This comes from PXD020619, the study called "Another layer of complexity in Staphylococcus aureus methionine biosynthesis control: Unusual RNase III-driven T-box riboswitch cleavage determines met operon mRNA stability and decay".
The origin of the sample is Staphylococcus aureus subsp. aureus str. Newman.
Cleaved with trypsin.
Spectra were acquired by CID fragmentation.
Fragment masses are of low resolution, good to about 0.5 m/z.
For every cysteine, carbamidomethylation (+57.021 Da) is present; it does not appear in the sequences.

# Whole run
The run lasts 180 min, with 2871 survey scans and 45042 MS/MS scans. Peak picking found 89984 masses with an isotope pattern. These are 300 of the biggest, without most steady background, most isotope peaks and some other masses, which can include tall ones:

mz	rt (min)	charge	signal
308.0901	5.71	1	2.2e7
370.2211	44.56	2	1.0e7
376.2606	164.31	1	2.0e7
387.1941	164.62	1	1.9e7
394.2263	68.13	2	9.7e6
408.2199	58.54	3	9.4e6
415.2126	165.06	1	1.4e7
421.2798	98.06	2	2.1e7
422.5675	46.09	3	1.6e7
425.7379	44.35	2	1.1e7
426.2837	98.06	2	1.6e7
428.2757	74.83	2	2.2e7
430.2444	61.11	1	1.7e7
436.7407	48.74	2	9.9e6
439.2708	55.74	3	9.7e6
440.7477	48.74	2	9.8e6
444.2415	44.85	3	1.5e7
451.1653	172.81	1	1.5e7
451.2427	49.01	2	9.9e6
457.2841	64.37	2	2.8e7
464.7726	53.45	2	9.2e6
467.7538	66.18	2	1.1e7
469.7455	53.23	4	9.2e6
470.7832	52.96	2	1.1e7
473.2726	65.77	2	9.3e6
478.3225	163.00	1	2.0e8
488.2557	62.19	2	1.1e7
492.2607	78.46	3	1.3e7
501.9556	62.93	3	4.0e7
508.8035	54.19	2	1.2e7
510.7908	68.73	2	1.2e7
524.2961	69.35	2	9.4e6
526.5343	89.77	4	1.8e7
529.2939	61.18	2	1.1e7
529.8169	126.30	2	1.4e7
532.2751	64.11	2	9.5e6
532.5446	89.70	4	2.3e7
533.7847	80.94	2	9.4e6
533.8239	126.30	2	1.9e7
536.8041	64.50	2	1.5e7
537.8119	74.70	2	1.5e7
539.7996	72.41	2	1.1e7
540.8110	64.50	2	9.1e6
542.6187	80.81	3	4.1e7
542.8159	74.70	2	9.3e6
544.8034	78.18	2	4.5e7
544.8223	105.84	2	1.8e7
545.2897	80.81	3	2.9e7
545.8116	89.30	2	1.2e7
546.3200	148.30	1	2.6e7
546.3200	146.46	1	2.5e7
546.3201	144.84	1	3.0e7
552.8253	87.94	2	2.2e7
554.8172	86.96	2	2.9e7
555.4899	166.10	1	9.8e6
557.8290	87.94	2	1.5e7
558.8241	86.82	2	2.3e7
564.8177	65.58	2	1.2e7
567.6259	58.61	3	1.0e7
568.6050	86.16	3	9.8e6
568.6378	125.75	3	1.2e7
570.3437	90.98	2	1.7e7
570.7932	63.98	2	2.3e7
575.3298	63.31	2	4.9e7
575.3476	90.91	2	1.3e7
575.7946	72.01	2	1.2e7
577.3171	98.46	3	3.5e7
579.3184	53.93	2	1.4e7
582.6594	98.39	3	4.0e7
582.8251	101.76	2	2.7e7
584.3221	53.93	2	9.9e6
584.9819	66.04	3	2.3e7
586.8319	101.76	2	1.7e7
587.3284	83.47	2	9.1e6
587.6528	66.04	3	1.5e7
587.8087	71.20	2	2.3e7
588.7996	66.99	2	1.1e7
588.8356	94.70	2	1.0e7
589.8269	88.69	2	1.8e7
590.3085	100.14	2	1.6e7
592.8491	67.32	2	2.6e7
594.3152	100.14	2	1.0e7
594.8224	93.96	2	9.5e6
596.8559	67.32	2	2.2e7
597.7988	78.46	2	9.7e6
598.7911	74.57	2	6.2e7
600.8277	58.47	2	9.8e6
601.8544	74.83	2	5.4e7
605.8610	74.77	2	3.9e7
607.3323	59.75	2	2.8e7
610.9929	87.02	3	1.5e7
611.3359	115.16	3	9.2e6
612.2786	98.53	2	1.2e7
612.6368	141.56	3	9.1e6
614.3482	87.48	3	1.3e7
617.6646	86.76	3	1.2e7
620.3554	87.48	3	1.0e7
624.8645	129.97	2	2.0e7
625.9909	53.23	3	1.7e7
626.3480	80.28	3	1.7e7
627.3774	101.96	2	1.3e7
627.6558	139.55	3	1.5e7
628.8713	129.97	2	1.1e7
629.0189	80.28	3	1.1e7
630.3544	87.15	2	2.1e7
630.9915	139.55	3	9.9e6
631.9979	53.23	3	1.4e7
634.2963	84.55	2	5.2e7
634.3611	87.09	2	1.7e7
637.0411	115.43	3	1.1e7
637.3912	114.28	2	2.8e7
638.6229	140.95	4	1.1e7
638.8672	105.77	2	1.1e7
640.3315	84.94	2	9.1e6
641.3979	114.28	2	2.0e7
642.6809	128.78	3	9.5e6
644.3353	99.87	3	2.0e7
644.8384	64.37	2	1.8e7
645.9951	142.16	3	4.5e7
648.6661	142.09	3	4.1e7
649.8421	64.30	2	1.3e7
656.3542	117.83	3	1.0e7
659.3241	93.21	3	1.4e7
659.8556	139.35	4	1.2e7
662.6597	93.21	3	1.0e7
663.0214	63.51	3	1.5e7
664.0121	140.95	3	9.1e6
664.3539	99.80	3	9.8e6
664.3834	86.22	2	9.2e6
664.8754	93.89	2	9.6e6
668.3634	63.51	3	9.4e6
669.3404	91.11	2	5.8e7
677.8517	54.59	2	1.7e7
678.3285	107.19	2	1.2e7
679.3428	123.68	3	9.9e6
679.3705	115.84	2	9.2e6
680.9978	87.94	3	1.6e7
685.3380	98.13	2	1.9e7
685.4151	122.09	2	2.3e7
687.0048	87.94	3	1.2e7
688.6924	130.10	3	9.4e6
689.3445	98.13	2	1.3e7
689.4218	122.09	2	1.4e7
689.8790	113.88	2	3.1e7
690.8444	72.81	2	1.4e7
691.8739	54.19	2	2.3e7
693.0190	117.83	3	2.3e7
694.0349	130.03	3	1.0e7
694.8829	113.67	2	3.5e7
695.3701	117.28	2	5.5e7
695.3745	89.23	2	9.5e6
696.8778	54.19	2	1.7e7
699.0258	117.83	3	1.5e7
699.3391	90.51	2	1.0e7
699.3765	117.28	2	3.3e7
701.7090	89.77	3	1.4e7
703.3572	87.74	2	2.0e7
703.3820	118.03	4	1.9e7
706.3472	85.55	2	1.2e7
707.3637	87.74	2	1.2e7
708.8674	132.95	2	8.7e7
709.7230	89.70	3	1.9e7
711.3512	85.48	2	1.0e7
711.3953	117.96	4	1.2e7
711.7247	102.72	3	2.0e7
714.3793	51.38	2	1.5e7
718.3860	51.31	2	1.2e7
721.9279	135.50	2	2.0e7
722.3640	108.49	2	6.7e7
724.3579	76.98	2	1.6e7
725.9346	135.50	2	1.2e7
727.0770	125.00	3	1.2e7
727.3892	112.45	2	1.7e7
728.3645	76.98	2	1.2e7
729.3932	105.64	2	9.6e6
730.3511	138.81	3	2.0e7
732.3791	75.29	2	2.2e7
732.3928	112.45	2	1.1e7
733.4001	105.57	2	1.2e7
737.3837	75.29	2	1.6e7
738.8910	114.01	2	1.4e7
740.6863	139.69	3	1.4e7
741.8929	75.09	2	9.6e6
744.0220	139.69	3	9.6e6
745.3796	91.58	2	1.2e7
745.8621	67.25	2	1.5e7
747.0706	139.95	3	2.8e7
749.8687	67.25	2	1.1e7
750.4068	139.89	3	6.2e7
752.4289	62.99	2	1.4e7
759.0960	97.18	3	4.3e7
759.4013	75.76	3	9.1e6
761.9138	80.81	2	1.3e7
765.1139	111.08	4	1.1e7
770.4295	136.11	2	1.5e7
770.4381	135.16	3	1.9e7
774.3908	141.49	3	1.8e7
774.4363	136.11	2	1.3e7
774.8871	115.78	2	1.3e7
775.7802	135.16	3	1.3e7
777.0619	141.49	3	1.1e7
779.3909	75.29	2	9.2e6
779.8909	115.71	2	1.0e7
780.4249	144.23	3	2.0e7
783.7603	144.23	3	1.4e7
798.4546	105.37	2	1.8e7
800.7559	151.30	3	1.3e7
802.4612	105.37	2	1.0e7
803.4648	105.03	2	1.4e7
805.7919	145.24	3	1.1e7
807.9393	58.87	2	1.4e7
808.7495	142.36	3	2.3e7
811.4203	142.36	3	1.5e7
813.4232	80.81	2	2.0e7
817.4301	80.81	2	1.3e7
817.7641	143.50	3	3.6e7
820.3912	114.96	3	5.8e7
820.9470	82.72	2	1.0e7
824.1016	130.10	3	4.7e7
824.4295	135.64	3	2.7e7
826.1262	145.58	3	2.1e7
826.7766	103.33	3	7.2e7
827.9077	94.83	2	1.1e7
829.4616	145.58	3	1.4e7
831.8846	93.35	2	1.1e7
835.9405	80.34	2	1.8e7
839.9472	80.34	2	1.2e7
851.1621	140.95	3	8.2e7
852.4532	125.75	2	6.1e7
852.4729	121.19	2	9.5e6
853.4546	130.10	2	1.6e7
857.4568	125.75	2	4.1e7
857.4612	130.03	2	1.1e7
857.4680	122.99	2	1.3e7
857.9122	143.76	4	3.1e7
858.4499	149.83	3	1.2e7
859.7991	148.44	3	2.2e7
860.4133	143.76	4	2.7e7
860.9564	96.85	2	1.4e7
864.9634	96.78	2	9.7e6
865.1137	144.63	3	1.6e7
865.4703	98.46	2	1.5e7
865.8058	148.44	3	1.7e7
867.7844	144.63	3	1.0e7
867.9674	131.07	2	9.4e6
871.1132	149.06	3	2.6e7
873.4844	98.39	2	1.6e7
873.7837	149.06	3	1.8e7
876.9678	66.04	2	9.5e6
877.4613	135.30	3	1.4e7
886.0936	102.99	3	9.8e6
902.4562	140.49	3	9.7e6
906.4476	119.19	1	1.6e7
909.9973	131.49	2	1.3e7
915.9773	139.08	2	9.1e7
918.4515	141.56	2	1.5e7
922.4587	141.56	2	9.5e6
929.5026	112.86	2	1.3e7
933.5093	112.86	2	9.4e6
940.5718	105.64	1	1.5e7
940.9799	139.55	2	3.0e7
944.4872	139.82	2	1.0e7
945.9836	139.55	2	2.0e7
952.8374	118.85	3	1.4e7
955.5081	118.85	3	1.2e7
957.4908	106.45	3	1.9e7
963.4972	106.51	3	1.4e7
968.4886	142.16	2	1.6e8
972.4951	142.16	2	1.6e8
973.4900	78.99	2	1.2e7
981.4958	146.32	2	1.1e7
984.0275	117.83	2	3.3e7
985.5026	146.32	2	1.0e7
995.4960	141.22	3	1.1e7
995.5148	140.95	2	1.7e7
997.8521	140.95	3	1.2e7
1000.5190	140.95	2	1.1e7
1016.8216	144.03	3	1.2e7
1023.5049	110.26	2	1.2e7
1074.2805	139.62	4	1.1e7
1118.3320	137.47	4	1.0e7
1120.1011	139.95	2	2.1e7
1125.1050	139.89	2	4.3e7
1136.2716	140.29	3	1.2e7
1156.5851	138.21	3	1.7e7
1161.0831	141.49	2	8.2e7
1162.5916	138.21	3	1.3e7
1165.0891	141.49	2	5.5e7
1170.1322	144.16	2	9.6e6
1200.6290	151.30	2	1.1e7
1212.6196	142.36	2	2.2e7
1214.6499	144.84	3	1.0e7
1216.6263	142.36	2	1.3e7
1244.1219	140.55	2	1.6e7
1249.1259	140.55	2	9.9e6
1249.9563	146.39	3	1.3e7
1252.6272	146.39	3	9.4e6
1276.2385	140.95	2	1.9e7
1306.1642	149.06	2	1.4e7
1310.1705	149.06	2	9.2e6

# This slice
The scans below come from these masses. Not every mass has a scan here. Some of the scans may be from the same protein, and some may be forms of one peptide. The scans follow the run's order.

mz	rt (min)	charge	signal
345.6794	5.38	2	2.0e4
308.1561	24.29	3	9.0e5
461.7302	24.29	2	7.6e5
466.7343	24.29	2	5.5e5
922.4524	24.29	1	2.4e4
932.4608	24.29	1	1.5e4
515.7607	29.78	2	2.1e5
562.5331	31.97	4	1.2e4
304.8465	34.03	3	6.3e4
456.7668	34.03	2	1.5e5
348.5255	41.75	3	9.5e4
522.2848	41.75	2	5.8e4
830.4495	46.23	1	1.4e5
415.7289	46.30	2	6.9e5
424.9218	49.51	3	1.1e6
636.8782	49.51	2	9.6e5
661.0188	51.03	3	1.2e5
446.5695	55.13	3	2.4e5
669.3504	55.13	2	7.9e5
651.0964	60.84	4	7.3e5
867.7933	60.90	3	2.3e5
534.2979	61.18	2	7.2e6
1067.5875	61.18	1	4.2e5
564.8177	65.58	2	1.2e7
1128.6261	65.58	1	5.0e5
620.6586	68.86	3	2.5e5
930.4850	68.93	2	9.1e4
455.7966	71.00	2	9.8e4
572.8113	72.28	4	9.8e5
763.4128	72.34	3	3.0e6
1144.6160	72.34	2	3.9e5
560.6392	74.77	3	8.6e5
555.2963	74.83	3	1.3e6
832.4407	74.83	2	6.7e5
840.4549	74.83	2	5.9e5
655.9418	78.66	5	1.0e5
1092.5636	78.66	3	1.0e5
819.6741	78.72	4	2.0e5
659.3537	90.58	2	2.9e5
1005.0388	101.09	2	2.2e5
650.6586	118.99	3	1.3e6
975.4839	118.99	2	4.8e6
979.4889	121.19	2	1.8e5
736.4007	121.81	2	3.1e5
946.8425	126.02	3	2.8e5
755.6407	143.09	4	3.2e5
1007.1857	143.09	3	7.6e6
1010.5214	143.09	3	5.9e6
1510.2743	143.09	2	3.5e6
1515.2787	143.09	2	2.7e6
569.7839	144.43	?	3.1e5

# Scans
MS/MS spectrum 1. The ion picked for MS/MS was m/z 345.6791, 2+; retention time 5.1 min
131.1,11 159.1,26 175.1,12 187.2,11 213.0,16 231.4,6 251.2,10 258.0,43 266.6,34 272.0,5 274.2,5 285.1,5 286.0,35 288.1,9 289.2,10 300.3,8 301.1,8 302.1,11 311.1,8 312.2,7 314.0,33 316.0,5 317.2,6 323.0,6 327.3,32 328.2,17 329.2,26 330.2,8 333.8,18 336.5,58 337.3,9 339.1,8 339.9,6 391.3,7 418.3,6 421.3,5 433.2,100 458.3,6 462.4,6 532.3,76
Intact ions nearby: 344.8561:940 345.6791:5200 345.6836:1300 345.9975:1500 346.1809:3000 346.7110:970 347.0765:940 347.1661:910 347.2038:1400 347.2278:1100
Proposed sequence: SAVSGGGR (0.75)
From: Large ribosomal subunit protein uL4 (rplD, A6QJ91), if the peptide is right
Fragment ions: 131.1 (a2); 159.1 (b2); 175.1 (y1); 258.0 (b3); 266.6 (y6^2); 289.2 (y3); 317.2 (a4); 329.2 (y4-NH3); 336.5 (prec-H2O^2); 433.2 (y5); 532.3 (y6)

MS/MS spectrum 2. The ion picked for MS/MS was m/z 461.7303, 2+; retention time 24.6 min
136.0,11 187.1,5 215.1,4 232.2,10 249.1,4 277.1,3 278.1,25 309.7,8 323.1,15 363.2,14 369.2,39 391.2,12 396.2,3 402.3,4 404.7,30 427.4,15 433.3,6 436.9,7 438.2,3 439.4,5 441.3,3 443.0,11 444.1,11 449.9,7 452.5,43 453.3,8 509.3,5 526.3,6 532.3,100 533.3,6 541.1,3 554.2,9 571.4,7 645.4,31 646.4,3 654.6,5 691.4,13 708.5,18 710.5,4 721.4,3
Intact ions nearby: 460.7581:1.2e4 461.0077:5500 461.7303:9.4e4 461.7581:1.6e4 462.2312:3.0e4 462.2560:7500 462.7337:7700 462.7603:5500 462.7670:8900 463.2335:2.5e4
Proposed sequence: GGYLYHGR (0.99)
From: Large ribosomal subunit protein uL18 (rplR, A6QJ76)
Fragment ions: 136.0 (imm. Y); 215.1 (y2-NH3); 232.2 (y2); 278.1 (b3); 323.1 (y5^2); 363.2 (a4); 369.2 (y3); 391.2 (b4); 404.7 (y6^2); 433.3 (y7^2); 452.5 (prec-H2O^2); 526.3 (a5); 532.3 (y4); 533.3 (y4 iso1); 554.2 (b5); 645.4 (y5); 646.4 (y5 iso1); 691.4 (b6)

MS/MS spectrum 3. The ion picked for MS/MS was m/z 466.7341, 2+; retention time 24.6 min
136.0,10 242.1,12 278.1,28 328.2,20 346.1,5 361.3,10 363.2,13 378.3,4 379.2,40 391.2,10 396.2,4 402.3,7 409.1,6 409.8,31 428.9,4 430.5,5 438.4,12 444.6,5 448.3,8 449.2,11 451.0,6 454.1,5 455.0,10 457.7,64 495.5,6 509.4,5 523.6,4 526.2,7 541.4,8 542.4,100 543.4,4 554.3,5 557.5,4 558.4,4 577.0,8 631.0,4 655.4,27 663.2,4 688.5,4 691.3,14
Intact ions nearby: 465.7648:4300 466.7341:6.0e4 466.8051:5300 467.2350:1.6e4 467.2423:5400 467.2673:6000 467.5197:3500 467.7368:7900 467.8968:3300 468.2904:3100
Relative to scan 2, this peptide measures about 10.01 Da heavier. Shared peaks include that scan's b3, b4, b5 and b6. Moved by the same mass, divided by the ion's charge: that scan's y2 to 242.1, y3 to 379.2, y4 to 542.4, y5 to 655.4, y5^2 to 328.2.
Proposed sequence: GGYLYHGR[Label:13C(6)15N(4)] (0.99)
From: Large ribosomal subunit protein uL18 (rplR, A6QJ76)
Fragment ions: 136.0 (imm. Y); 242.1 (y2); 278.1 (b3); 328.2 (y5^2); 361.3 (y3-H2O); 363.2 (a4); 379.2 (y3); 391.2 (b4); 409.8 (y6^2); 438.4 (y7^2); 457.7 (prec-H2O^2); 542.4 (y4); 543.4 (y4 iso1); 554.3 (b5); 655.4 (y5); 691.3 (b6)

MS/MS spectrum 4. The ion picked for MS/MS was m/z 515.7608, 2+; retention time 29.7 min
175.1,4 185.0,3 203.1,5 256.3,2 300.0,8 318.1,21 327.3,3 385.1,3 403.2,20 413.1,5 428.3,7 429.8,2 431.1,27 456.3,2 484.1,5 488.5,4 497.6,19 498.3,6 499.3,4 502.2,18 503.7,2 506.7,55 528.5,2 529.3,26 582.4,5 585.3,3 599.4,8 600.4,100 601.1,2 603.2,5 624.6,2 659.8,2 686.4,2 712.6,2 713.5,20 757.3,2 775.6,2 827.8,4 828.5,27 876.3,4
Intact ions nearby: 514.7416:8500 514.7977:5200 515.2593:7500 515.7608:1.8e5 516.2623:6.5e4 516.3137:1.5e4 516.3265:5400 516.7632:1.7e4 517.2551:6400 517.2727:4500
Proposed sequence: DSDIATTATK[Label:13C(6)15N(2)] (0.99)
From: Large ribosomal subunit protein uL18 (rplR, A6QJ76)
Fragment ions: 175.1 (a2); 185.0 (b2-H2O); 203.1 (b2); 256.3 (y2); 300.0 (b3-H2O); 318.1 (b3); 327.3 (y3); 403.2 (a4); 413.1 (b4-H2O); 428.3 (y4); 431.1 (b4); 502.2 (b5); 506.7 (prec-H2O^2); 529.3 (y5); 582.4 (y6-H2O); 585.3 (b6-H2O); 600.4 (y6); 603.2 (b6); 686.4 (b7-H2O); 713.5 (y7); 757.3 (b8-H2O); 828.5 (y8)

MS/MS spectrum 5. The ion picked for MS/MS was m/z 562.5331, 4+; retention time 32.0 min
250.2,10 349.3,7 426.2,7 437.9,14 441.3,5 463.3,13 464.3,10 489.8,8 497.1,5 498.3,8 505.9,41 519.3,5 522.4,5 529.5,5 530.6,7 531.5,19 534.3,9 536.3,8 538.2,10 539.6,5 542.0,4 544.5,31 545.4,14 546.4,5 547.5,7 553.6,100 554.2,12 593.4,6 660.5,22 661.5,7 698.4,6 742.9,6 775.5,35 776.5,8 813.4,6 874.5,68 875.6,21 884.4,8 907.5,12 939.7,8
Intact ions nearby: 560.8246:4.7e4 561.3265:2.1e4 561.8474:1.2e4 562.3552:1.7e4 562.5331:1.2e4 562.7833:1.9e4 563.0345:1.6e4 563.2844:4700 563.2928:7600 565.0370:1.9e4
Proposed sequence: GPNTEADR[Label:13C(6)15N(4)]K[Label:13C(6)15N(2)]TAYNNVQVGER[Label:13C(6)15N(4)] (0.30)
From: Nitrogen fixation protein NifR (CV021_17820, A0A7Z1MWP4), if the peptide is right
Fragment ions: 250.2 (b5^2); 349.3 (y6^2); 426.2 (b8^2); 463.3 (y8^2); 660.5 (y17^3); 874.5 (y15^2); 907.5 (y8-H2O); 939.7 (y16^2)

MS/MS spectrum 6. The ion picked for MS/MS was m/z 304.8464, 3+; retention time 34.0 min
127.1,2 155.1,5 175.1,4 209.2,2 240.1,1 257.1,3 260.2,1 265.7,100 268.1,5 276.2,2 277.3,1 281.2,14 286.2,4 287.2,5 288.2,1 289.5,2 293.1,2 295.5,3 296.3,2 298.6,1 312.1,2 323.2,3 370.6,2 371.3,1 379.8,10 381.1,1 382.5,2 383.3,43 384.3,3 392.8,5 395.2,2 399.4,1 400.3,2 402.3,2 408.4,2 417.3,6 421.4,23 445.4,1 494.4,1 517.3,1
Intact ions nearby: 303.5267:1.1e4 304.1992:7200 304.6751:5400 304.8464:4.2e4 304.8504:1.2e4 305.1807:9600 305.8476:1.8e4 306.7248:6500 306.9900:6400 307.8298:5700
Proposed sequence: GAHQK[Label:13C(6)15N(2)]DLK[Label:13C(6)15N(2)] (0.95)
From: Alpha,alpha-phosphotrehalase (TMSFP482_04170, A0A5S9ETC3)
Fragment ions: 155.1 (y1); 265.7 (b5^2); 268.1 (y2); 323.2 (b6^2); 379.8 (b7^2); 383.3 (y3); 384.3 (y3 iso1); 392.8 (y6^2)

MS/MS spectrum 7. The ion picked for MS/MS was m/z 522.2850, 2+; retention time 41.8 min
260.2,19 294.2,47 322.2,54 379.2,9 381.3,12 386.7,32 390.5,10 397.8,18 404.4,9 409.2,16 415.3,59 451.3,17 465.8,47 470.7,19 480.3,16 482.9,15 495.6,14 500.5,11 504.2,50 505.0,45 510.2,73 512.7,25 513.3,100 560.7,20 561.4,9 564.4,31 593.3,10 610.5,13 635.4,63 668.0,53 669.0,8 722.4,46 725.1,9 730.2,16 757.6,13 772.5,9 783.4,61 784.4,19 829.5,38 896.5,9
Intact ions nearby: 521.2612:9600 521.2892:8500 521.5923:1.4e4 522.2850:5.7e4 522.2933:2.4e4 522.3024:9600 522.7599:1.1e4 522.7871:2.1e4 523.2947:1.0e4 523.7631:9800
Proposed sequence: LTGHAIEFR (0.99)
From: Biotin carboxylase (QU38_09300, A0AA40JNC2)
Fragment ions: 322.2 (y2); 381.3 (a4); 386.7 (y6^2); 409.2 (b4); 415.3 (y7^2); 451.3 (y3); 465.8 (y8^2); 480.3 (b5); 513.3 (prec-H2O^2); 564.4 (y4); 593.3 (b6); 635.4 (y5); 722.4 (b7); 772.5 (y6); 829.5 (y7)

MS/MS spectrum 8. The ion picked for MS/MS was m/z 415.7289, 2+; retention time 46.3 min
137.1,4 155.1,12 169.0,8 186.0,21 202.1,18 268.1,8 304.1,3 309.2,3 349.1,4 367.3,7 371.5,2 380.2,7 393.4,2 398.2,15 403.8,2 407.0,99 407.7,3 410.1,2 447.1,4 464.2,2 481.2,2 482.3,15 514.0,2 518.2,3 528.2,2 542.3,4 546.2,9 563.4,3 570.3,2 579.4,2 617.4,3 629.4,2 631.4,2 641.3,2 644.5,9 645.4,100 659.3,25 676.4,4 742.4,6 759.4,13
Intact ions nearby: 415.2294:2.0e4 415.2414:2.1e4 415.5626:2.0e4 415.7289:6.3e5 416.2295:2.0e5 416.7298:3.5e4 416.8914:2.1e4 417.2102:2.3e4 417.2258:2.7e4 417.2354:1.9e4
Proposed sequence: ANYDVLK[Label:13C(6)15N(2)] (0.99)
From: Large ribosomal subunit protein uL4 (rplD, A6QJ91)
Fragment ions: 137.1 (y1-H2O); 155.1 (y1); 169.0 (b2-NH3); 186.0 (b2); 268.1 (y2); 349.1 (b3); 367.3 (y3); 380.2 (y6^2); 407.0 (prec-H2O^2); 447.1 (b4-NH3); 464.2 (b4); 482.3 (y4); 546.2 (b5-NH3); 563.4 (b5); 645.4 (y5); 659.3 (b6-NH3); 676.4 (b6); 742.4 (y6-NH3); 759.4 (y6)

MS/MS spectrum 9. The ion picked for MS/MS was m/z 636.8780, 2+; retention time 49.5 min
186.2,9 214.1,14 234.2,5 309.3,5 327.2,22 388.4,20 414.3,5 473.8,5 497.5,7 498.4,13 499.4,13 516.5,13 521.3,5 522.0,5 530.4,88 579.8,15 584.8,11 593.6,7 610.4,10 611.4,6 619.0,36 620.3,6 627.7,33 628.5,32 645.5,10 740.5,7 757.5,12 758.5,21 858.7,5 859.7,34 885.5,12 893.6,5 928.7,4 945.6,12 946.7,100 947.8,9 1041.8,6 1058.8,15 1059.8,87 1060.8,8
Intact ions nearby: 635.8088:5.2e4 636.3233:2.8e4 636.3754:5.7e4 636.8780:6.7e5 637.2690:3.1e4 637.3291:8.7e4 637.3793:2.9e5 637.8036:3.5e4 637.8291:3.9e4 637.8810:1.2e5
Proposed sequence: NVLSTLEQPK[Label:13C(6)15N(2)]K[Label:13C(6)15N(2)] (0.99)
From: Large ribosomal subunit protein uL4 (rplD, A6QJ91)
Fragment ions: 186.2 (a2); 214.1 (b2); 309.3 (b3-H2O); 327.2 (b3); 388.4 (y3); 414.3 (b4); 473.8 (y8^2); 497.5 (b5-H2O); 498.4 (y4-H2O or b5-NH3); 499.4 (y4-NH3); 516.5 (y4); 530.4 (y9^2); 579.8 (y10^2); 610.4 (b6-H2O); 627.7 (prec-H2O^2); 645.5 (y5); 757.5 (b7); 758.5 (y6); 859.7 (y7); 885.5 (b8); 928.7 (y8-H2O); 946.7 (y8); 947.8 (y8 iso1); 1041.8 (y9-H2O); 1059.8 (y9); 1060.8 (y9 iso1)

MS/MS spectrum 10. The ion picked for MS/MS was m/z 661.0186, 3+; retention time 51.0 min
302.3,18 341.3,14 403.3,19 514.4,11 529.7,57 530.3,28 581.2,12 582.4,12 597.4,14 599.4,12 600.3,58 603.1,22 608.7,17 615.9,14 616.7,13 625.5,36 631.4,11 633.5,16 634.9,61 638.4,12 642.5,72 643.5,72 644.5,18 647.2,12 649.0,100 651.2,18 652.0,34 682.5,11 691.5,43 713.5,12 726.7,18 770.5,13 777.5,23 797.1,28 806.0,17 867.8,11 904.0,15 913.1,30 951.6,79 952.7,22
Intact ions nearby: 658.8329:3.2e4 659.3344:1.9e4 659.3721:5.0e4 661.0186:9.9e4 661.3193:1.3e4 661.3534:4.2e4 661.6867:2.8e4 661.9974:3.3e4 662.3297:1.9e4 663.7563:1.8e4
Proposed sequence: GVTLAQASSK[Label:13C(6)15N(2)]DSDIATTATK[Label:13C(6)15N(2)] (0.90)
From: Large ribosomal subunit protein uL18 (rplR, A6QJ76)
Fragment ions: 582.4 (y6-H2O); 600.3 (y6); 634.9 (b13^2); 642.5 (y19^3); 682.5 (b14-H2O^2); 691.5 (b14^2); 713.5 (y7); 770.5 (y15^2); 777.5 (b16^2); 806.0 (y16^2); 913.1 (y18^2); 951.6 (b10); 952.7 (b10 iso1)

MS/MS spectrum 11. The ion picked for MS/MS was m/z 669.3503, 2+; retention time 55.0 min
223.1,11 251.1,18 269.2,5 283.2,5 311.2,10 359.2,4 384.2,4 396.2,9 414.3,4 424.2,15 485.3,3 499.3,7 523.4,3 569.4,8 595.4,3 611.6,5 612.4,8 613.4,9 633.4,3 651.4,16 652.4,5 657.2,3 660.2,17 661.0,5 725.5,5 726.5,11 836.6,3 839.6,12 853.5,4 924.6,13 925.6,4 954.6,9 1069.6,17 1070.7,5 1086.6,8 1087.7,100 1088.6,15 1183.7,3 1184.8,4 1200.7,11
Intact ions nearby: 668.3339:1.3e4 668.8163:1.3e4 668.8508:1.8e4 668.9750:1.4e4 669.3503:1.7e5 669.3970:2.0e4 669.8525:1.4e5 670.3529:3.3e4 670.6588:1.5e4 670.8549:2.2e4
Proposed sequence: HIYAQIIDDNK[Label:13C(6)15N(2)] (0.99)
From: Large ribosomal subunit protein uL18 (rplR, A6QJ76)
Fragment ions: 223.1 (a2); 251.1 (b2); 269.2 (y2); 384.2 (y3); 396.2 (b3-H2O); 414.3 (b3); 485.3 (b4); 499.3 (y4); 612.4 (y5); 613.4 (b5); 660.2 (prec-H2O^2); 725.5 (y6); 726.5 (b6); 836.6 (y7-NH3); 839.6 (b7); 853.5 (y7); 924.6 (y8); 925.6 (y8 iso1); 954.6 (b8); 1069.6 (b9); 1087.7 (y9); 1088.6 (y9 iso1); 1200.7 (y10)

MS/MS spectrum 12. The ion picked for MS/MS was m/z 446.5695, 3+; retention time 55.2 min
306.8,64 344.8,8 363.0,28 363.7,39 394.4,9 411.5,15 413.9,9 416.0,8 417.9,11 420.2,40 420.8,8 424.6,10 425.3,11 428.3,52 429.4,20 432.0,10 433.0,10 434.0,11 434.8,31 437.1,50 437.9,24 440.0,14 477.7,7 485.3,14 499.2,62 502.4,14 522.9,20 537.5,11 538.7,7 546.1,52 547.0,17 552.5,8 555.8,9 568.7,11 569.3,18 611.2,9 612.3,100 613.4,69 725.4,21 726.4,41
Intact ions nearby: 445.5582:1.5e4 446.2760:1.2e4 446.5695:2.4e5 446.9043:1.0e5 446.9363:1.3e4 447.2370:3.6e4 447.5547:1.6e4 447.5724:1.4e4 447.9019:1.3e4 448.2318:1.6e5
Same neutral mass as scan 11, in a different charge state and at about the same time. Recurring here: scan 11's b4, b6, y4, y5 and y6.
Proposed sequence: HIYAQIIDDNK[Label:13C(6)15N(2)] (0.99)
From: Large ribosomal subunit protein uL18 (rplR, A6QJ76)
Fragment ions: 306.8 (y5^2); 420.2 (b7^2); 477.7 (b8^2); 485.3 (b4); 499.2 (y4); 612.3 (y5); 725.4 (y6); 726.4 (b6)

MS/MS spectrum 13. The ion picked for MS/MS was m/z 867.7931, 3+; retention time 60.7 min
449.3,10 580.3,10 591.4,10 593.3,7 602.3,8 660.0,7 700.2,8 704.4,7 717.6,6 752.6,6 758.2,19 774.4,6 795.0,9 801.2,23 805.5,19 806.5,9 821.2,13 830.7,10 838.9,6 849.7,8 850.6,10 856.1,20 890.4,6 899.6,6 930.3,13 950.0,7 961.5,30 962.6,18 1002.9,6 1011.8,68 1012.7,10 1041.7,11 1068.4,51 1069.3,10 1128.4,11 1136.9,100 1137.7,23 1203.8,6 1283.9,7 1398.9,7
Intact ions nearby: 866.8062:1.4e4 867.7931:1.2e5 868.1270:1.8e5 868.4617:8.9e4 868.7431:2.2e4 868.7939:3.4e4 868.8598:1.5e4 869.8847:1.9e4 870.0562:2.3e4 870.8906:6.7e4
Proposed sequence: SNKHIYAQIIDDNKGVTLAQASSK (0.99)
From: Large ribosomal subunit protein uL18 (rplR, A6QJ76)
Fragment ions: 449.3 (b4-H2O); 580.3 (b5); 591.4 (y6); 593.3 (y12-H2O^2); 602.3 (y12^2); 660.0 (y13^2); 700.2 (b12^2); 704.4 (y7); 717.6 (y14^2); 758.2 (y21^3); 774.4 (y15^2); 801.2 (y22^3); 805.5 (y8); 806.5 (y8 iso1); 821.2 (b14^2); 830.7 (y16^2); 838.9 (y23^3); 849.7 (b15^2); 930.3 (y18^2); 950.0 (b17^2); 961.5 (y10); 962.6 (y10 iso1); 1011.8 (y19^2); 1041.7 (b19^2); 1068.4 (y20^2); 1136.9 (y21^2); 1203.8 (y12); 1283.9 (b11); 1398.9 (b12)

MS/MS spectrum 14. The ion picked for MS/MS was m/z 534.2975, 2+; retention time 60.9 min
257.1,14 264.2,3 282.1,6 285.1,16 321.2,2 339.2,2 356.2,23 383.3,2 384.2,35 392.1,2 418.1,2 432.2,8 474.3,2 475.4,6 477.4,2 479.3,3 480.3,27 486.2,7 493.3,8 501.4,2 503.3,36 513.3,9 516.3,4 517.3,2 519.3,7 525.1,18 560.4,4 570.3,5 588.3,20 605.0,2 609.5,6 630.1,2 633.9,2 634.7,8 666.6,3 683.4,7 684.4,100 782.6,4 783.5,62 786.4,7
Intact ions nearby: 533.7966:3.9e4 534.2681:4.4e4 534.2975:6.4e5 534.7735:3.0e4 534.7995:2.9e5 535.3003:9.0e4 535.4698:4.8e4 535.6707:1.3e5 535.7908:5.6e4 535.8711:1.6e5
Proposed sequence: GGGIVFGPTPR[Label:13C(6)15N(4)] (0.99)
From: Large ribosomal subunit protein uL4 (rplD, A6QJ91)
Fragment ions: 257.1 (a4); 264.2 (y2-H2O); 282.1 (y2); 285.1 (b4); 356.2 (a5); 383.3 (y3); 384.2 (b5); 477.4 (y9^2); 480.3 (y4); 503.3 (a6); 513.3 (b6-H2O); 519.3 (y5-H2O); 525.1 (prec-H2O^2); 560.4 (a7); 570.3 (b7-H2O); 588.3 (b7); 684.4 (y6); 783.5 (y7); 786.4 (b9)

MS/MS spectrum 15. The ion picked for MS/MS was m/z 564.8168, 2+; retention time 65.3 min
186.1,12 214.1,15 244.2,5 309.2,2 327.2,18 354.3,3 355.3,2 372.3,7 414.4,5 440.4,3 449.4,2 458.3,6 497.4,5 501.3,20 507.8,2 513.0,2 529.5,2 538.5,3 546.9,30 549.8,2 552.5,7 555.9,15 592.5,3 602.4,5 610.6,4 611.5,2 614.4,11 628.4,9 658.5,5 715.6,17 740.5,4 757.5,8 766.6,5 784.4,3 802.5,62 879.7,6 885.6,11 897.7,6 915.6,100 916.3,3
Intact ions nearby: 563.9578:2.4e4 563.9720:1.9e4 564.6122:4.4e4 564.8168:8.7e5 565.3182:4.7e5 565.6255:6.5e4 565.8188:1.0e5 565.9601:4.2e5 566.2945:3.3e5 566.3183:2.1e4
Against scan 9, this peptide measures about 144.12 Da lighter. Recurring here: that scan's b2, b3, b4, b7 and b8. Moved by the same mass: that scan's y3 to 244.2 (y2 here), y4 to 372.3 (y3 here), y5 to 501.3 (y4 here), y6 to 614.4 (y5 here), y7 to 715.6 (y6 here).
Proposed sequence: NVLSTLEQPK (0.99)
From: Large ribosomal subunit protein uL4 (rplD, A6QJ91)
Fragment ions: 186.1 (a2); 214.1 (b2); 244.2 (y2); 309.2 (b3-H2O); 327.2 (b3); 354.3 (y3-H2O); 372.3 (y3); 414.4 (b4); 458.3 (y8^2); 497.4 (b5-H2O); 501.3 (y4); 555.9 (prec-H2O^2); 614.4 (y5); 628.4 (b6); 715.6 (y6); 740.5 (b7-NH3); 757.5 (b7); 784.4 (y7-H2O); 802.5 (y7); 885.6 (b8); 897.7 (y8-H2O); 915.6 (y8)

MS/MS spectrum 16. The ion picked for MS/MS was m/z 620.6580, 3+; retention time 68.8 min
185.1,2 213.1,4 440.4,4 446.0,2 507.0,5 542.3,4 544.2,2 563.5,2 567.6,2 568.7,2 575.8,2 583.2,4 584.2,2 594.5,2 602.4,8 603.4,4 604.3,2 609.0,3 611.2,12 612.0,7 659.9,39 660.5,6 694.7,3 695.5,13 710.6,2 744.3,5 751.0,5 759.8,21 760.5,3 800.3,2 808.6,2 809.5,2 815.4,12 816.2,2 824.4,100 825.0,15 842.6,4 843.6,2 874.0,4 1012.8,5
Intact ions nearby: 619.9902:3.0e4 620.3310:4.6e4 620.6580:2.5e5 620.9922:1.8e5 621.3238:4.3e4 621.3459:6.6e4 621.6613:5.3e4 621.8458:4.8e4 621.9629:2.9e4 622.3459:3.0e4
Proposed sequence: LVEEAPSPILDDETR[Label:13C(6)15N(4)]R[Label:13C(6)15N(4)] (0.99)
From: Biotin carboxylase (QU38_09300, A0AA40JNC2)
Fragment ions: 213.1 (b2); 440.4 (y11^3); 542.3 (b5); 602.4 (y10-H2O^2); 611.2 (y10^2 or a6); 659.9 (y11^2); 695.5 (y12^2); 751.0 (y13-H2O^2); 759.8 (y13^2); 815.4 (y14-H2O^2); 824.4 (y14^2); 874.0 (y15^2)

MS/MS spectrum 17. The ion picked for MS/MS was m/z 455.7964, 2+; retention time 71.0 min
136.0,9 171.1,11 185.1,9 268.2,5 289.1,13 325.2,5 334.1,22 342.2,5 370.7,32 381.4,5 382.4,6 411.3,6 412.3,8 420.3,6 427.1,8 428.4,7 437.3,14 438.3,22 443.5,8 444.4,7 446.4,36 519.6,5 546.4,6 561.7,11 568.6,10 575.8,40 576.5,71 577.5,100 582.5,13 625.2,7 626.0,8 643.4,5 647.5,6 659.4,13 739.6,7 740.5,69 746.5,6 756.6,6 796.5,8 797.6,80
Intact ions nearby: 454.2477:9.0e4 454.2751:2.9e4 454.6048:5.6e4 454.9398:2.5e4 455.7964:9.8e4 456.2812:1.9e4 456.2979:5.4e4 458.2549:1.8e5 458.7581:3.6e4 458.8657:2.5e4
Proposed sequence: IGYPVIIK[Label:13C(6)15N(2)] (0.99)
From: Biotin carboxylase (QU38_09300, A0AA40JNC2)
Fragment ions: 136.0 (imm. Y); 171.1 (b2); 268.2 (y2); 289.1 (y5^2); 334.1 (b3); 370.7 (y6^2); 381.4 (y3); 446.4 (prec-H2O^2); 577.5 (y5); 643.4 (b6); 740.5 (y6); 756.6 (b7); 797.6 (y7)

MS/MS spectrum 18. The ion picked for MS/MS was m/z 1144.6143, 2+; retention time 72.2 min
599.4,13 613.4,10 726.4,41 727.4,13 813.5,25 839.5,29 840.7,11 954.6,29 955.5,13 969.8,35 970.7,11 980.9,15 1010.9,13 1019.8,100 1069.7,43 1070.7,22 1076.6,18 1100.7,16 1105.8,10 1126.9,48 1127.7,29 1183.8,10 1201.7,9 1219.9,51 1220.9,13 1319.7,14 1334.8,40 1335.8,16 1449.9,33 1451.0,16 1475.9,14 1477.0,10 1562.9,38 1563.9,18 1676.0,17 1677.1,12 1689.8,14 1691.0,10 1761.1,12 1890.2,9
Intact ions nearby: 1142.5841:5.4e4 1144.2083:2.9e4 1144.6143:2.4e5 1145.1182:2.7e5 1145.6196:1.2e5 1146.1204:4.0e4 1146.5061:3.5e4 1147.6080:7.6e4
Compared with scan 12, the neutral mass is about 950.53 Da heavier. Recurring here: scan 12's b6. Shifted by that mass: scan 12's y4 to 1449.9 (y14 here), y5 to 1562.9 (y15 here), y6 to 1676.0 (y16 here).
Proposed sequence: HIYAQIIDDNK[Label:13C(6)15N(2)]GVTLAQASSK[Label:13C(6)15N(2)] (0.99)
From: Large ribosomal subunit protein uL18 (rplR, A6QJ76)
Fragment ions: 599.4 (y6); 613.4 (b5); 726.4 (b6); 727.4 (b6 iso1); 813.5 (y8); 839.5 (b7); 954.6 (b8); 955.5 (b8 iso1); 969.8 (y10); 970.7 (y10 iso1); 980.9 (b18^2); 1019.8 (y19^2); 1069.7 (b9); 1070.7 (b9 iso1); 1076.6 (y20^2); 1105.8 (y11); 1183.8 (b10); 1201.7 (y12-H2O); 1219.9 (y12); 1220.9 (y12 iso1); 1319.7 (b11); 1334.8 (y13); 1335.8 (y13 iso1); 1449.9 (y14); 1451.0 (y14 iso1); 1475.9 (b13); 1477.0 (b13 iso1); 1562.9 (y15); 1563.9 (y15 iso1); 1676.0 (y16); 1677.1 (y16 iso1); 1689.8 (b15); 1691.0 (b15 iso1); 1761.1 (b16)

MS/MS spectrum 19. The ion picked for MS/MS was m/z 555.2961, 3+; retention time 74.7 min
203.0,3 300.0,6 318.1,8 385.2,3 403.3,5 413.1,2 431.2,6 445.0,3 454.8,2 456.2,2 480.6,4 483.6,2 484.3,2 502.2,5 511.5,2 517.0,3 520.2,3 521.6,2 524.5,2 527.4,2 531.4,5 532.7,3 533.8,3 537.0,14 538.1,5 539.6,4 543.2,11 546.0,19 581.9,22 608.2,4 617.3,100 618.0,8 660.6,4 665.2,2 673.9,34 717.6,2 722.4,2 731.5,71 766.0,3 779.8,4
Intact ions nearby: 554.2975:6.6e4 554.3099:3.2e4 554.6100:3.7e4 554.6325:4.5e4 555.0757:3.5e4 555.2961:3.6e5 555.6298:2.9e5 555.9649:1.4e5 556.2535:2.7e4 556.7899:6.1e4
Relative to scan 4, the neutral mass is about 633.36 Da heavier. Shared peaks include that scan's b2, b3, b4 and b5.
Proposed sequence: DSDIATTATKVELATK (0.99)
From: Large ribosomal subunit protein uL18 (rplR, A6QJ76)
Fragment ions: 203.0 (b2); 318.1 (b3); 413.1 (b4-H2O); 431.2 (b4); 484.3 (b5-H2O); 502.2 (b5); 531.4 (y10^2); 543.2 (y5-H2O or b11-H2O^2); 581.9 (y11^2); 660.6 (y6); 673.9 (y13^2); 731.5 (y14^2)

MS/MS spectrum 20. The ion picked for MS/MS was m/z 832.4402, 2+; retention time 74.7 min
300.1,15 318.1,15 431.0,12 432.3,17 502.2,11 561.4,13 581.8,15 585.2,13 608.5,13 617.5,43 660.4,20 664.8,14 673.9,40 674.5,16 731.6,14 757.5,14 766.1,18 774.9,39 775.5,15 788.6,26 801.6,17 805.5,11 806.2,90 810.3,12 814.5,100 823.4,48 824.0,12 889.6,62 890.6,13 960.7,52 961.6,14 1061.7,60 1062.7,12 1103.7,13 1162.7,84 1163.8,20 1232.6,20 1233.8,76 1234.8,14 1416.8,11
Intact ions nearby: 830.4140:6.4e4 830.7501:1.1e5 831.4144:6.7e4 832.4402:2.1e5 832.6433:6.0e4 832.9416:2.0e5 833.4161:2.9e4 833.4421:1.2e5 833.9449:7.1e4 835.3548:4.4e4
The same neutral mass as scan 19, at another charge and at about the same time. Recurring here: that scan's b3, b5, y6, y11^2 and y14^2.
Proposed sequence: DSDIATTATKVELATK (0.99)
From: Large ribosomal subunit protein uL18 (rplR, A6QJ76)
Fragment ions: 300.1 (b3-H2O); 318.1 (b3); 432.3 (y4); 502.2 (b5); 561.4 (y5); 581.8 (y11^2); 585.2 (b6-H2O); 608.5 (y12-H2O^2 or b12-NH3^2); 617.5 (y12^2); 660.4 (y6); 731.6 (y14^2); 766.1 (y15-H2O^2); 774.9 (y15^2); 788.6 (y7); 823.4 (prec-H2O^2); 889.6 (y8); 890.6 (y8 iso1); 960.7 (y9); 961.6 (y9 iso1); 1061.7 (y10); 1062.7 (y10 iso1); 1103.7 (b11); 1162.7 (y11); 1163.8 (y11 iso1); 1232.6 (b12); 1233.8 (y12); 1234.8 (y12 iso1); 1416.8 (b14)

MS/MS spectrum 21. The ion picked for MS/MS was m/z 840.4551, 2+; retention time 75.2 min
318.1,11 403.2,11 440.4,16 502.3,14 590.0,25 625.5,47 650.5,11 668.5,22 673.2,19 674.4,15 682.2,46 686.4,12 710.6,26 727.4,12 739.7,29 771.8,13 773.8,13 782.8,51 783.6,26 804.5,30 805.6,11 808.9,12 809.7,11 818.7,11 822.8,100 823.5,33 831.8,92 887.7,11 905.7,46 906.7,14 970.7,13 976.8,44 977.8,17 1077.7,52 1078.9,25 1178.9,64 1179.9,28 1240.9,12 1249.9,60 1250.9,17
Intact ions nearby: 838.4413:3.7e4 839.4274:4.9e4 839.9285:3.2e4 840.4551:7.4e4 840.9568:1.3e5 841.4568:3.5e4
Relative to scan 19, this peptide measures about 16.03 Da heavier. Shared peaks include that scan's b3 and b5. Moved by the same mass, divided by the ion's charge: scan 19's y11^2 to 590.0, y13^2 to 682.2, y14^2 to 739.7.
Proposed sequence: DSDIATTATK[Label:13C(6)15N(2)]VELATK[Label:13C(6)15N(2)] (0.99)
From: Large ribosomal subunit protein uL18 (rplR, A6QJ76)
Fragment ions: 318.1 (b3); 403.2 (a4); 440.4 (y4); 502.3 (b5); 590.0 (y11^2); 625.5 (y12^2); 650.5 (y6-H2O); 668.5 (y6); 673.2 (y13-H2O^2); 682.2 (y13^2); 686.4 (b7-H2O); 739.7 (y14^2); 804.5 (y7); 805.6 (y7 iso1); 831.8 (prec-H2O^2); 887.7 (y8-H2O); 905.7 (y8); 906.7 (y8 iso1); 976.8 (y9); 977.8 (y9 iso1); 1077.7 (y10); 1078.9 (y10 iso1); 1178.9 (y11); 1179.9 (y11 iso1); 1249.9 (y12); 1250.9 (y12 iso1)

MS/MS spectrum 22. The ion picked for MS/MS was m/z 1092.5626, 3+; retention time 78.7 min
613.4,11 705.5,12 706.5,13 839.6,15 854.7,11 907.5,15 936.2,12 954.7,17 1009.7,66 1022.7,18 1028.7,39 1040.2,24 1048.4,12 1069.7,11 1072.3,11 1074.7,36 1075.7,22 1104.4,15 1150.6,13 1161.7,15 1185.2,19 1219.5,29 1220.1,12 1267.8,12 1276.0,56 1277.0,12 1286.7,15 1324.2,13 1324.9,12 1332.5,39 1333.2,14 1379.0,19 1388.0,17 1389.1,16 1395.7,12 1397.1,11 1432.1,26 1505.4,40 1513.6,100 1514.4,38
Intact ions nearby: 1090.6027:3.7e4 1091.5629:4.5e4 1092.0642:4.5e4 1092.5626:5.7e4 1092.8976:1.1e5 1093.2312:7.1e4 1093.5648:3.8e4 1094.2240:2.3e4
Relative to scan 18, this peptide measures about 987.45 Da heavier. Shared peaks include scan 18's b5, b7 and b9. Moved by the same mass, divided by the ion's charge: scan 18's y19^2 to 1513.6 (y29^2 here).
Proposed sequence: HIYAQIIDDNKGVTLAQASSKDSDIATTATK (0.99)
From: Large ribosomal subunit protein uL18 (rplR, A6QJ76)
Fragment ions: 613.4 (b5); 705.5 (y7); 839.6 (b7); 854.7 (y17^2); 907.5 (y9); 954.7 (b8 or y19^2); 1022.7 (y10); 1069.7 (b9); 1104.4 (y22^2); 1150.6 (y11); 1161.7 (y23^2); 1185.2 (b22^2); 1219.5 (y24^2); 1276.0 (y25^2); 1324.9 (y13); 1332.5 (y26^2); 1395.7 (y14); 1432.1 (y28^2); 1513.6 (y29^2)

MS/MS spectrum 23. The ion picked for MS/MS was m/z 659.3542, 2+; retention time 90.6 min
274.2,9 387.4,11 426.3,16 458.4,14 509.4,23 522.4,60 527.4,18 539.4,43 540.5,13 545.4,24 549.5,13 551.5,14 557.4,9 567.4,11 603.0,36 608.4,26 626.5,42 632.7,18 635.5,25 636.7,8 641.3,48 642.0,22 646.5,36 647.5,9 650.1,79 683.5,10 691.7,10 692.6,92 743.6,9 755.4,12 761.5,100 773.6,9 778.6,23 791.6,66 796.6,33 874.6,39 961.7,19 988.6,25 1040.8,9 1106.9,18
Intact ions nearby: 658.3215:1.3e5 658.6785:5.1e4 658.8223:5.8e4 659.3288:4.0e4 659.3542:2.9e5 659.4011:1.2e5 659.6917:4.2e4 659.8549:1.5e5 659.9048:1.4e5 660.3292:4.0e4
Proposed sequence: ESLNLDTSALVR (0.99)
From: Uncharacterized protein (NWMN_2160, A0A0H3KI87)
Fragment ions: 274.2 (y2); 387.4 (y3); 426.3 (b4-H2O); 458.4 (y4); 527.4 (y5-H2O); 539.4 (b5-H2O); 540.5 (b5-H2O iso1); 545.4 (y5); 551.5 (y10^2); 557.4 (b5); 646.5 (y6); 647.5 (y6 iso1); 650.1 (prec-H2O^2); 743.6 (y7-H2O); 755.4 (b7-H2O); 761.5 (y7); 773.6 (b7); 874.6 (y8); 988.6 (y9)

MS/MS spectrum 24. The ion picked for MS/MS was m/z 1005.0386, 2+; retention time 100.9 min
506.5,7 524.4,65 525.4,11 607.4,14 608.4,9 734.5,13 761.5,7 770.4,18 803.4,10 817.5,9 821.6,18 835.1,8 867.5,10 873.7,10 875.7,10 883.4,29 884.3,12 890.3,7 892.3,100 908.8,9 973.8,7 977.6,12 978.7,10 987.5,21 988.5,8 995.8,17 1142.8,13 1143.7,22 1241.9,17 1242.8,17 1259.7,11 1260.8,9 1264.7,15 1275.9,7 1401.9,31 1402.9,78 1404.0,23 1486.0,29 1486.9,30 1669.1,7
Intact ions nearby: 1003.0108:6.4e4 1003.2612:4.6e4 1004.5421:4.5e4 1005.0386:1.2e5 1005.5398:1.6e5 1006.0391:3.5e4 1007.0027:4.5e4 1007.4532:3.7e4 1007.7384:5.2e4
Proposed sequence: not identified

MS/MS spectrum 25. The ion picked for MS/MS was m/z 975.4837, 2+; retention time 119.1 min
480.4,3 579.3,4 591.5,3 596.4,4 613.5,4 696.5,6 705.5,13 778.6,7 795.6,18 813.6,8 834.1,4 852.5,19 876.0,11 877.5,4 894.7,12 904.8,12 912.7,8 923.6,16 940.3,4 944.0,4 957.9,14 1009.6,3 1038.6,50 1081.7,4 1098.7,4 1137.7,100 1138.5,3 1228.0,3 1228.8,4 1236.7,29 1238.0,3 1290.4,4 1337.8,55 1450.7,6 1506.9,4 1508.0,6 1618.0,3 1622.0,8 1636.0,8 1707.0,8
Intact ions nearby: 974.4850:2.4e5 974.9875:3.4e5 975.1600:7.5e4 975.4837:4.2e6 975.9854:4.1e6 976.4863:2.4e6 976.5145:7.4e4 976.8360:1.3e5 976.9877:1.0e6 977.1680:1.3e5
Proposed sequence: AQENGLTVVDAFNFEAPK (0.99)
From: Large ribosomal subunit protein uL4 (rplD, A6QJ91)
Fragment ions: 591.5 (y5); 596.4 (b6-NH3); 613.5 (b6); 696.5 (b7-H2O); 705.5 (y6); 795.6 (b8-H2O); 813.6 (b8); 852.5 (y7); 876.0 (y16^2); 894.7 (b9-H2O); 912.7 (b9); 923.6 (y8); 940.3 (y17^2); 1009.6 (b10-H2O); 1038.6 (y9); 1081.7 (b11-NH3); 1098.7 (b11); 1137.7 (y10); 1138.5 (y10 iso1); 1228.8 (b12-NH3); 1236.7 (y11); 1337.8 (y12); 1506.9 (b14); 1508.0 (y14); 1618.0 (b15-H2O); 1622.0 (y15); 1636.0 (b15); 1707.0 (b16)

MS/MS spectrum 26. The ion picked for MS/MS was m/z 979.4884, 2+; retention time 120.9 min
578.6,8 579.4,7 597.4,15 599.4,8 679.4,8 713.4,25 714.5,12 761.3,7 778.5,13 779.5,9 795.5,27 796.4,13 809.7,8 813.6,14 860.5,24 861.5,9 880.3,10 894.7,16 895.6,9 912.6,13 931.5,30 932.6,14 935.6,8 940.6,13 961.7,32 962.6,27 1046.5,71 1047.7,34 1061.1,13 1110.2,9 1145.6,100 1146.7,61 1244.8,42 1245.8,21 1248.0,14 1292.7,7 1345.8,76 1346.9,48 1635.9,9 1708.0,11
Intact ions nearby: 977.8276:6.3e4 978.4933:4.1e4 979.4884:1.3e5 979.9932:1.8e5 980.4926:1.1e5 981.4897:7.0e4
Against scan 25, the neutral mass is about 8.01 Da heavier. Recurring here: scan 25's b8, b9 and b15. Shifted by that mass: that scan's y5 to 599.4, y6 to 713.4, y7 to 860.5, y8 to 931.5, y9 to 1046.5.
Proposed sequence: AQENGLTVVDAFNFEAPK[Label:13C(6)15N(2)] (0.99)
From: Large ribosomal subunit protein uL4 (rplD, A6QJ91)
Fragment ions: 599.4 (y5); 713.4 (y6); 714.5 (b7); 795.5 (b8-H2O); 813.6 (b8); 860.5 (y7); 861.5 (y7 iso1); 880.3 (y16^2); 894.7 (b9-H2O); 895.6 (b9-H2O iso1); 912.6 (b9); 931.5 (y8); 932.6 (y8 iso1); 1046.5 (y9); 1047.7 (y9 iso1); 1145.6 (y10); 1146.7 (y10 iso1); 1244.8 (y11); 1245.8 (b12); 1345.8 (y12); 1346.9 (y12 iso1); 1635.9 (b15)

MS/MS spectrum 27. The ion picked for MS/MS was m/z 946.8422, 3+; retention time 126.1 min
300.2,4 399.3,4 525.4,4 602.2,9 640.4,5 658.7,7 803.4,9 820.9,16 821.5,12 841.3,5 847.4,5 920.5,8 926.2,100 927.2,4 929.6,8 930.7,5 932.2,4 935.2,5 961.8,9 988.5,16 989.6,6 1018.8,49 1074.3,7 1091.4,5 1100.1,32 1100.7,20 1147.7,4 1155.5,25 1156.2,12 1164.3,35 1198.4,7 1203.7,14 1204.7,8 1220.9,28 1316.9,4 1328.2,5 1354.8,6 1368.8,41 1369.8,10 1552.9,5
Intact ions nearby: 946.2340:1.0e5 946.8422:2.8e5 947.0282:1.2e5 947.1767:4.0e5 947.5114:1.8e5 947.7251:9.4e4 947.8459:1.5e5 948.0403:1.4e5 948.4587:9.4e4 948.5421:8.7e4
Proposed sequence: ALDVIQYNAPLPNILPESEIIENHK[Label:13C(6)15N(2)] (0.90)
From: Mannose-6-phosphate isomerase (manA1, A0A0H3K9U0)
Fragment ions: 300.2 (b3); 399.3 (b4); 602.2 (y10^2); 640.4 (b6); 803.4 (b7); 820.9 (y14^2); 847.4 (y22^3); 926.2 (y16^2); 961.8 (y17^2); 988.5 (b9); 989.6 (b9 iso1); 1018.8 (y18^2); 1100.1 (y19^2); 1155.5 (y20-H2O^2 or y20-NH3^2); 1164.3 (y20^2); 1203.7 (y10); 1204.7 (y10 iso1); 1220.9 (y21^2); 1316.9 (y11); 1328.2 (y23^2)

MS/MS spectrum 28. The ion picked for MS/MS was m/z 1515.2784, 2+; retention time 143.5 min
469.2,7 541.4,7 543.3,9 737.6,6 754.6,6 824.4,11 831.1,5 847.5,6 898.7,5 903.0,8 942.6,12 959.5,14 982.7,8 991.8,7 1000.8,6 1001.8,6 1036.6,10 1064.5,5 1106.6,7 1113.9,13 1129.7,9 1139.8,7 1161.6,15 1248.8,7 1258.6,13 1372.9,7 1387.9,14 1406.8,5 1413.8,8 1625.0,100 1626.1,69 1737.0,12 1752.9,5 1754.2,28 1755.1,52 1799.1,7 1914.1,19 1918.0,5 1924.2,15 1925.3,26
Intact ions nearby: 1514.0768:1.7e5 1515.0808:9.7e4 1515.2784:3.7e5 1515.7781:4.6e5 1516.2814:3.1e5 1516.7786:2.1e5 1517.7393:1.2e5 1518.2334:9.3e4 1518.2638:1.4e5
Proposed sequence: SGSIELSDAVFGIEPNNSVLFEAINLQR[Label:13C(6)15N(4)] (0.90)
From: Large ribosomal subunit protein uL4 (rplD, A6QJ91)
Fragment ions: 942.6 (b10-NH3); 959.5 (b10); 982.7 (y8-H2O); 1000.8 (y8); 1106.6 (b11); 1113.9 (y9); 1248.8 (a13); 1258.6 (b13-H2O); 1387.9 (b14-H2O); 1413.8 (y12); 1625.0 (y14); 1626.1 (y14 iso1); 1737.0 (y15-NH3); 1754.2 (y15); 1924.2 (y17)

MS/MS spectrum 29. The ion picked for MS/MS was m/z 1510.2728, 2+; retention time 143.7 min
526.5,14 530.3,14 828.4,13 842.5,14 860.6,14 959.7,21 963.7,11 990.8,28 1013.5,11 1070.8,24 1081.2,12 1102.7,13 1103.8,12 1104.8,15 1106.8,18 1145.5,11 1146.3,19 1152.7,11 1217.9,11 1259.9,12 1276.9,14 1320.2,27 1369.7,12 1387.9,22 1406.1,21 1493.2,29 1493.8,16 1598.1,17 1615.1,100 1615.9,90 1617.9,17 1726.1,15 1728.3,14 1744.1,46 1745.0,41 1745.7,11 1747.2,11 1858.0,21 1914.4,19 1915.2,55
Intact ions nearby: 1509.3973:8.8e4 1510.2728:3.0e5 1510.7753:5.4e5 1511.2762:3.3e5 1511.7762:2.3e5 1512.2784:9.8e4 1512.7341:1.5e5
Compared with scan 28, the neutral mass is about 10.01 Da lighter. Recurring here: scan 28's b10 and b11. Shifted by that mass: scan 28's y8 to 990.8, y9 to 1103.8, y14 to 1615.1, y15 to 1744.1, y17 to 1914.4.
Proposed sequence: SGSIELSDAVFGIEPNNSVLFEAINLQR (0.90)
From: Large ribosomal subunit protein uL4 (rplD, A6QJ91)
Fragment ions: 842.5 (b9-H2O); 860.6 (b9); 959.7 (b10); 990.8 (y8); 1103.8 (y9); 1106.8 (b11); 1259.9 (b13-NH3); 1276.9 (b13); 1387.9 (b14-H2O); 1598.1 (y14-NH3); 1615.1 (y14); 1615.9 (y14 iso1); 1726.1 (y15-H2O); 1744.1 (y15); 1745.0 (y15 iso1); 1914.4 (y17)

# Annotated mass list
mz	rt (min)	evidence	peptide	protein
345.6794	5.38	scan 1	SAVSGGGR (uncertain)	rplD, if the peptide is right
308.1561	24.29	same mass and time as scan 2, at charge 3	GGYLYHGR	rplR
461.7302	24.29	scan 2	GGYLYHGR	rplR
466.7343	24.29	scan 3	GGYLYHGR[Label:13C(6)15N(4)]	rplR
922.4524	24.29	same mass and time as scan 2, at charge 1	GGYLYHGR	rplR
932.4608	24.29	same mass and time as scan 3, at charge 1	GGYLYHGR[Label:13C(6)15N(4)]	rplR
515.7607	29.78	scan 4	DSDIATTATK[Label:13C(6)15N(2)]	rplR
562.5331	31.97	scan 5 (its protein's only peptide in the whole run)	GPNTEADR[Label:13C(6)15N(4)]K[Label:13C(6)15N(2)]TAYNNVQVGER[Label:13C(6)15N(4)] (only a guess)	Nitrogen fixation protein NifR (A0A7Z1MWP4), if the peptide is right (rests on one peptide)
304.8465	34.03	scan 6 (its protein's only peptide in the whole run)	GAHQK[Label:13C(6)15N(2)]DLK[Label:13C(6)15N(2)]	Alpha,alpha-phosphotrehalase (A0A5S9ETC3) (rests on one peptide)
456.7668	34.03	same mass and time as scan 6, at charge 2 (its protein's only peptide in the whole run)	GAHQK[Label:13C(6)15N(2)]DLK[Label:13C(6)15N(2)]	Alpha,alpha-phosphotrehalase (A0A5S9ETC3) (rests on one peptide)
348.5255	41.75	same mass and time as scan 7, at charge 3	LTGHAIEFR	Biotin carboxylase (A0AA40JNC2)
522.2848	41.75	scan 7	LTGHAIEFR	Biotin carboxylase (A0AA40JNC2)
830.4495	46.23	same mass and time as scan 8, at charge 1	ANYDVLK[Label:13C(6)15N(2)]	rplD
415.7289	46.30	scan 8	ANYDVLK[Label:13C(6)15N(2)]	rplD
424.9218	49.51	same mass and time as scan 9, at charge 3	NVLSTLEQPK[Label:13C(6)15N(2)]K[Label:13C(6)15N(2)]	rplD
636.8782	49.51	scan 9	NVLSTLEQPK[Label:13C(6)15N(2)]K[Label:13C(6)15N(2)]	rplD
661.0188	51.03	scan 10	GVTLAQASSK[Label:13C(6)15N(2)]DSDIATTATK[Label:13C(6)15N(2)]	rplR
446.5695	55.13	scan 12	HIYAQIIDDNK[Label:13C(6)15N(2)]	rplR
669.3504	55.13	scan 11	HIYAQIIDDNK[Label:13C(6)15N(2)]	rplR
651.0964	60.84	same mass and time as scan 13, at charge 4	SNKHIYAQIIDDNKGVTLAQASSK	rplR
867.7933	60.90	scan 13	SNKHIYAQIIDDNKGVTLAQASSK	rplR
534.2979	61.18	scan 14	GGGIVFGPTPR[Label:13C(6)15N(4)]	rplD
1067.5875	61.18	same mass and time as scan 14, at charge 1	GGGIVFGPTPR[Label:13C(6)15N(4)]	rplD
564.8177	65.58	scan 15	NVLSTLEQPK	rplD
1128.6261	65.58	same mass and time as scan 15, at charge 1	NVLSTLEQPK	rplD
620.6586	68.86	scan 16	LVEEAPSPILDDETR[Label:13C(6)15N(4)]R[Label:13C(6)15N(4)]	Biotin carboxylase (A0AA40JNC2)
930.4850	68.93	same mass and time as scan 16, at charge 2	LVEEAPSPILDDETR[Label:13C(6)15N(4)]R[Label:13C(6)15N(4)]	Biotin carboxylase (A0AA40JNC2)
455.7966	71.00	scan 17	IGYPVIIK[Label:13C(6)15N(2)]	Biotin carboxylase (A0AA40JNC2)
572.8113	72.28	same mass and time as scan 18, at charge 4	HIYAQIIDDNK[Label:13C(6)15N(2)]GVTLAQASSK[Label:13C(6)15N(2)]	rplR
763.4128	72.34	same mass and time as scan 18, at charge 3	HIYAQIIDDNK[Label:13C(6)15N(2)]GVTLAQASSK[Label:13C(6)15N(2)]	rplR
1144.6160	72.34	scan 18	HIYAQIIDDNK[Label:13C(6)15N(2)]GVTLAQASSK[Label:13C(6)15N(2)]	rplR
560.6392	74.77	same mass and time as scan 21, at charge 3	DSDIATTATK[Label:13C(6)15N(2)]VELATK[Label:13C(6)15N(2)]	rplR
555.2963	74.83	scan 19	DSDIATTATKVELATK	rplR
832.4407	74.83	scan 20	DSDIATTATKVELATK	rplR
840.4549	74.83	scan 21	DSDIATTATK[Label:13C(6)15N(2)]VELATK[Label:13C(6)15N(2)]	rplR
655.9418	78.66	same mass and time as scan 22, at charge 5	HIYAQIIDDNKGVTLAQASSKDSDIATTATK	rplR
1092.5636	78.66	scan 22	HIYAQIIDDNKGVTLAQASSKDSDIATTATK	rplR
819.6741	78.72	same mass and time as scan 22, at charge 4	HIYAQIIDDNKGVTLAQASSKDSDIATTATK	rplR
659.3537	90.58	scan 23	ESLNLDTSALVR	Uncharacterized protein (A0A0H3KI87)
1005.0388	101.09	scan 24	unlabelled	-
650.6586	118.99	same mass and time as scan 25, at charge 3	AQENGLTVVDAFNFEAPK	rplD
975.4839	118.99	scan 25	AQENGLTVVDAFNFEAPK	rplD
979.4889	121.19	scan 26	AQENGLTVVDAFNFEAPK[Label:13C(6)15N(2)]	rplD
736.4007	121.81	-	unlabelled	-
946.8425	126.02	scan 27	ALDVIQYNAPLPNILPESEIIENHK[Label:13C(6)15N(2)]	manA1
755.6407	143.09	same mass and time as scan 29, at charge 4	SGSIELSDAVFGIEPNNSVLFEAINLQR	rplD
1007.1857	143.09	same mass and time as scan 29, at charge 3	SGSIELSDAVFGIEPNNSVLFEAINLQR	rplD
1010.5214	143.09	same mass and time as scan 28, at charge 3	SGSIELSDAVFGIEPNNSVLFEAINLQR[Label:13C(6)15N(4)]	rplD
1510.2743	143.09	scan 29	SGSIELSDAVFGIEPNNSVLFEAINLQR	rplD
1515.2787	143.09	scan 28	SGSIELSDAVFGIEPNNSVLFEAINLQR[Label:13C(6)15N(4)]	rplD
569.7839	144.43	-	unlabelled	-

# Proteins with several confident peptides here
- Scans 2, 3, 4, 10, 11, 12, 13, 18, 19, 20, 21 and 22: 8 peptides of Large ribosomal subunit protein uL18 (rplR, A6QJ76). These scans cover residues 36-75 and 97-104 of its 119 residues.
- Scans 7, 16 and 17: 3 peptides of Biotin carboxylase (QU38_09300, A0AA40JNC2). These scans cover residues 150-157, 237-252 and 330-338 of its 451 residues.
- Scans 8, 9, 14, 15, 25, 26, 28 and 29: 6 peptides of Large ribosomal subunit protein uL4 (rplD, A6QJ91). These scans cover residues 2-8, 14-41, 85-95, 118-135 and 141-151 of its 207 residues. Scan 1 may belong here too.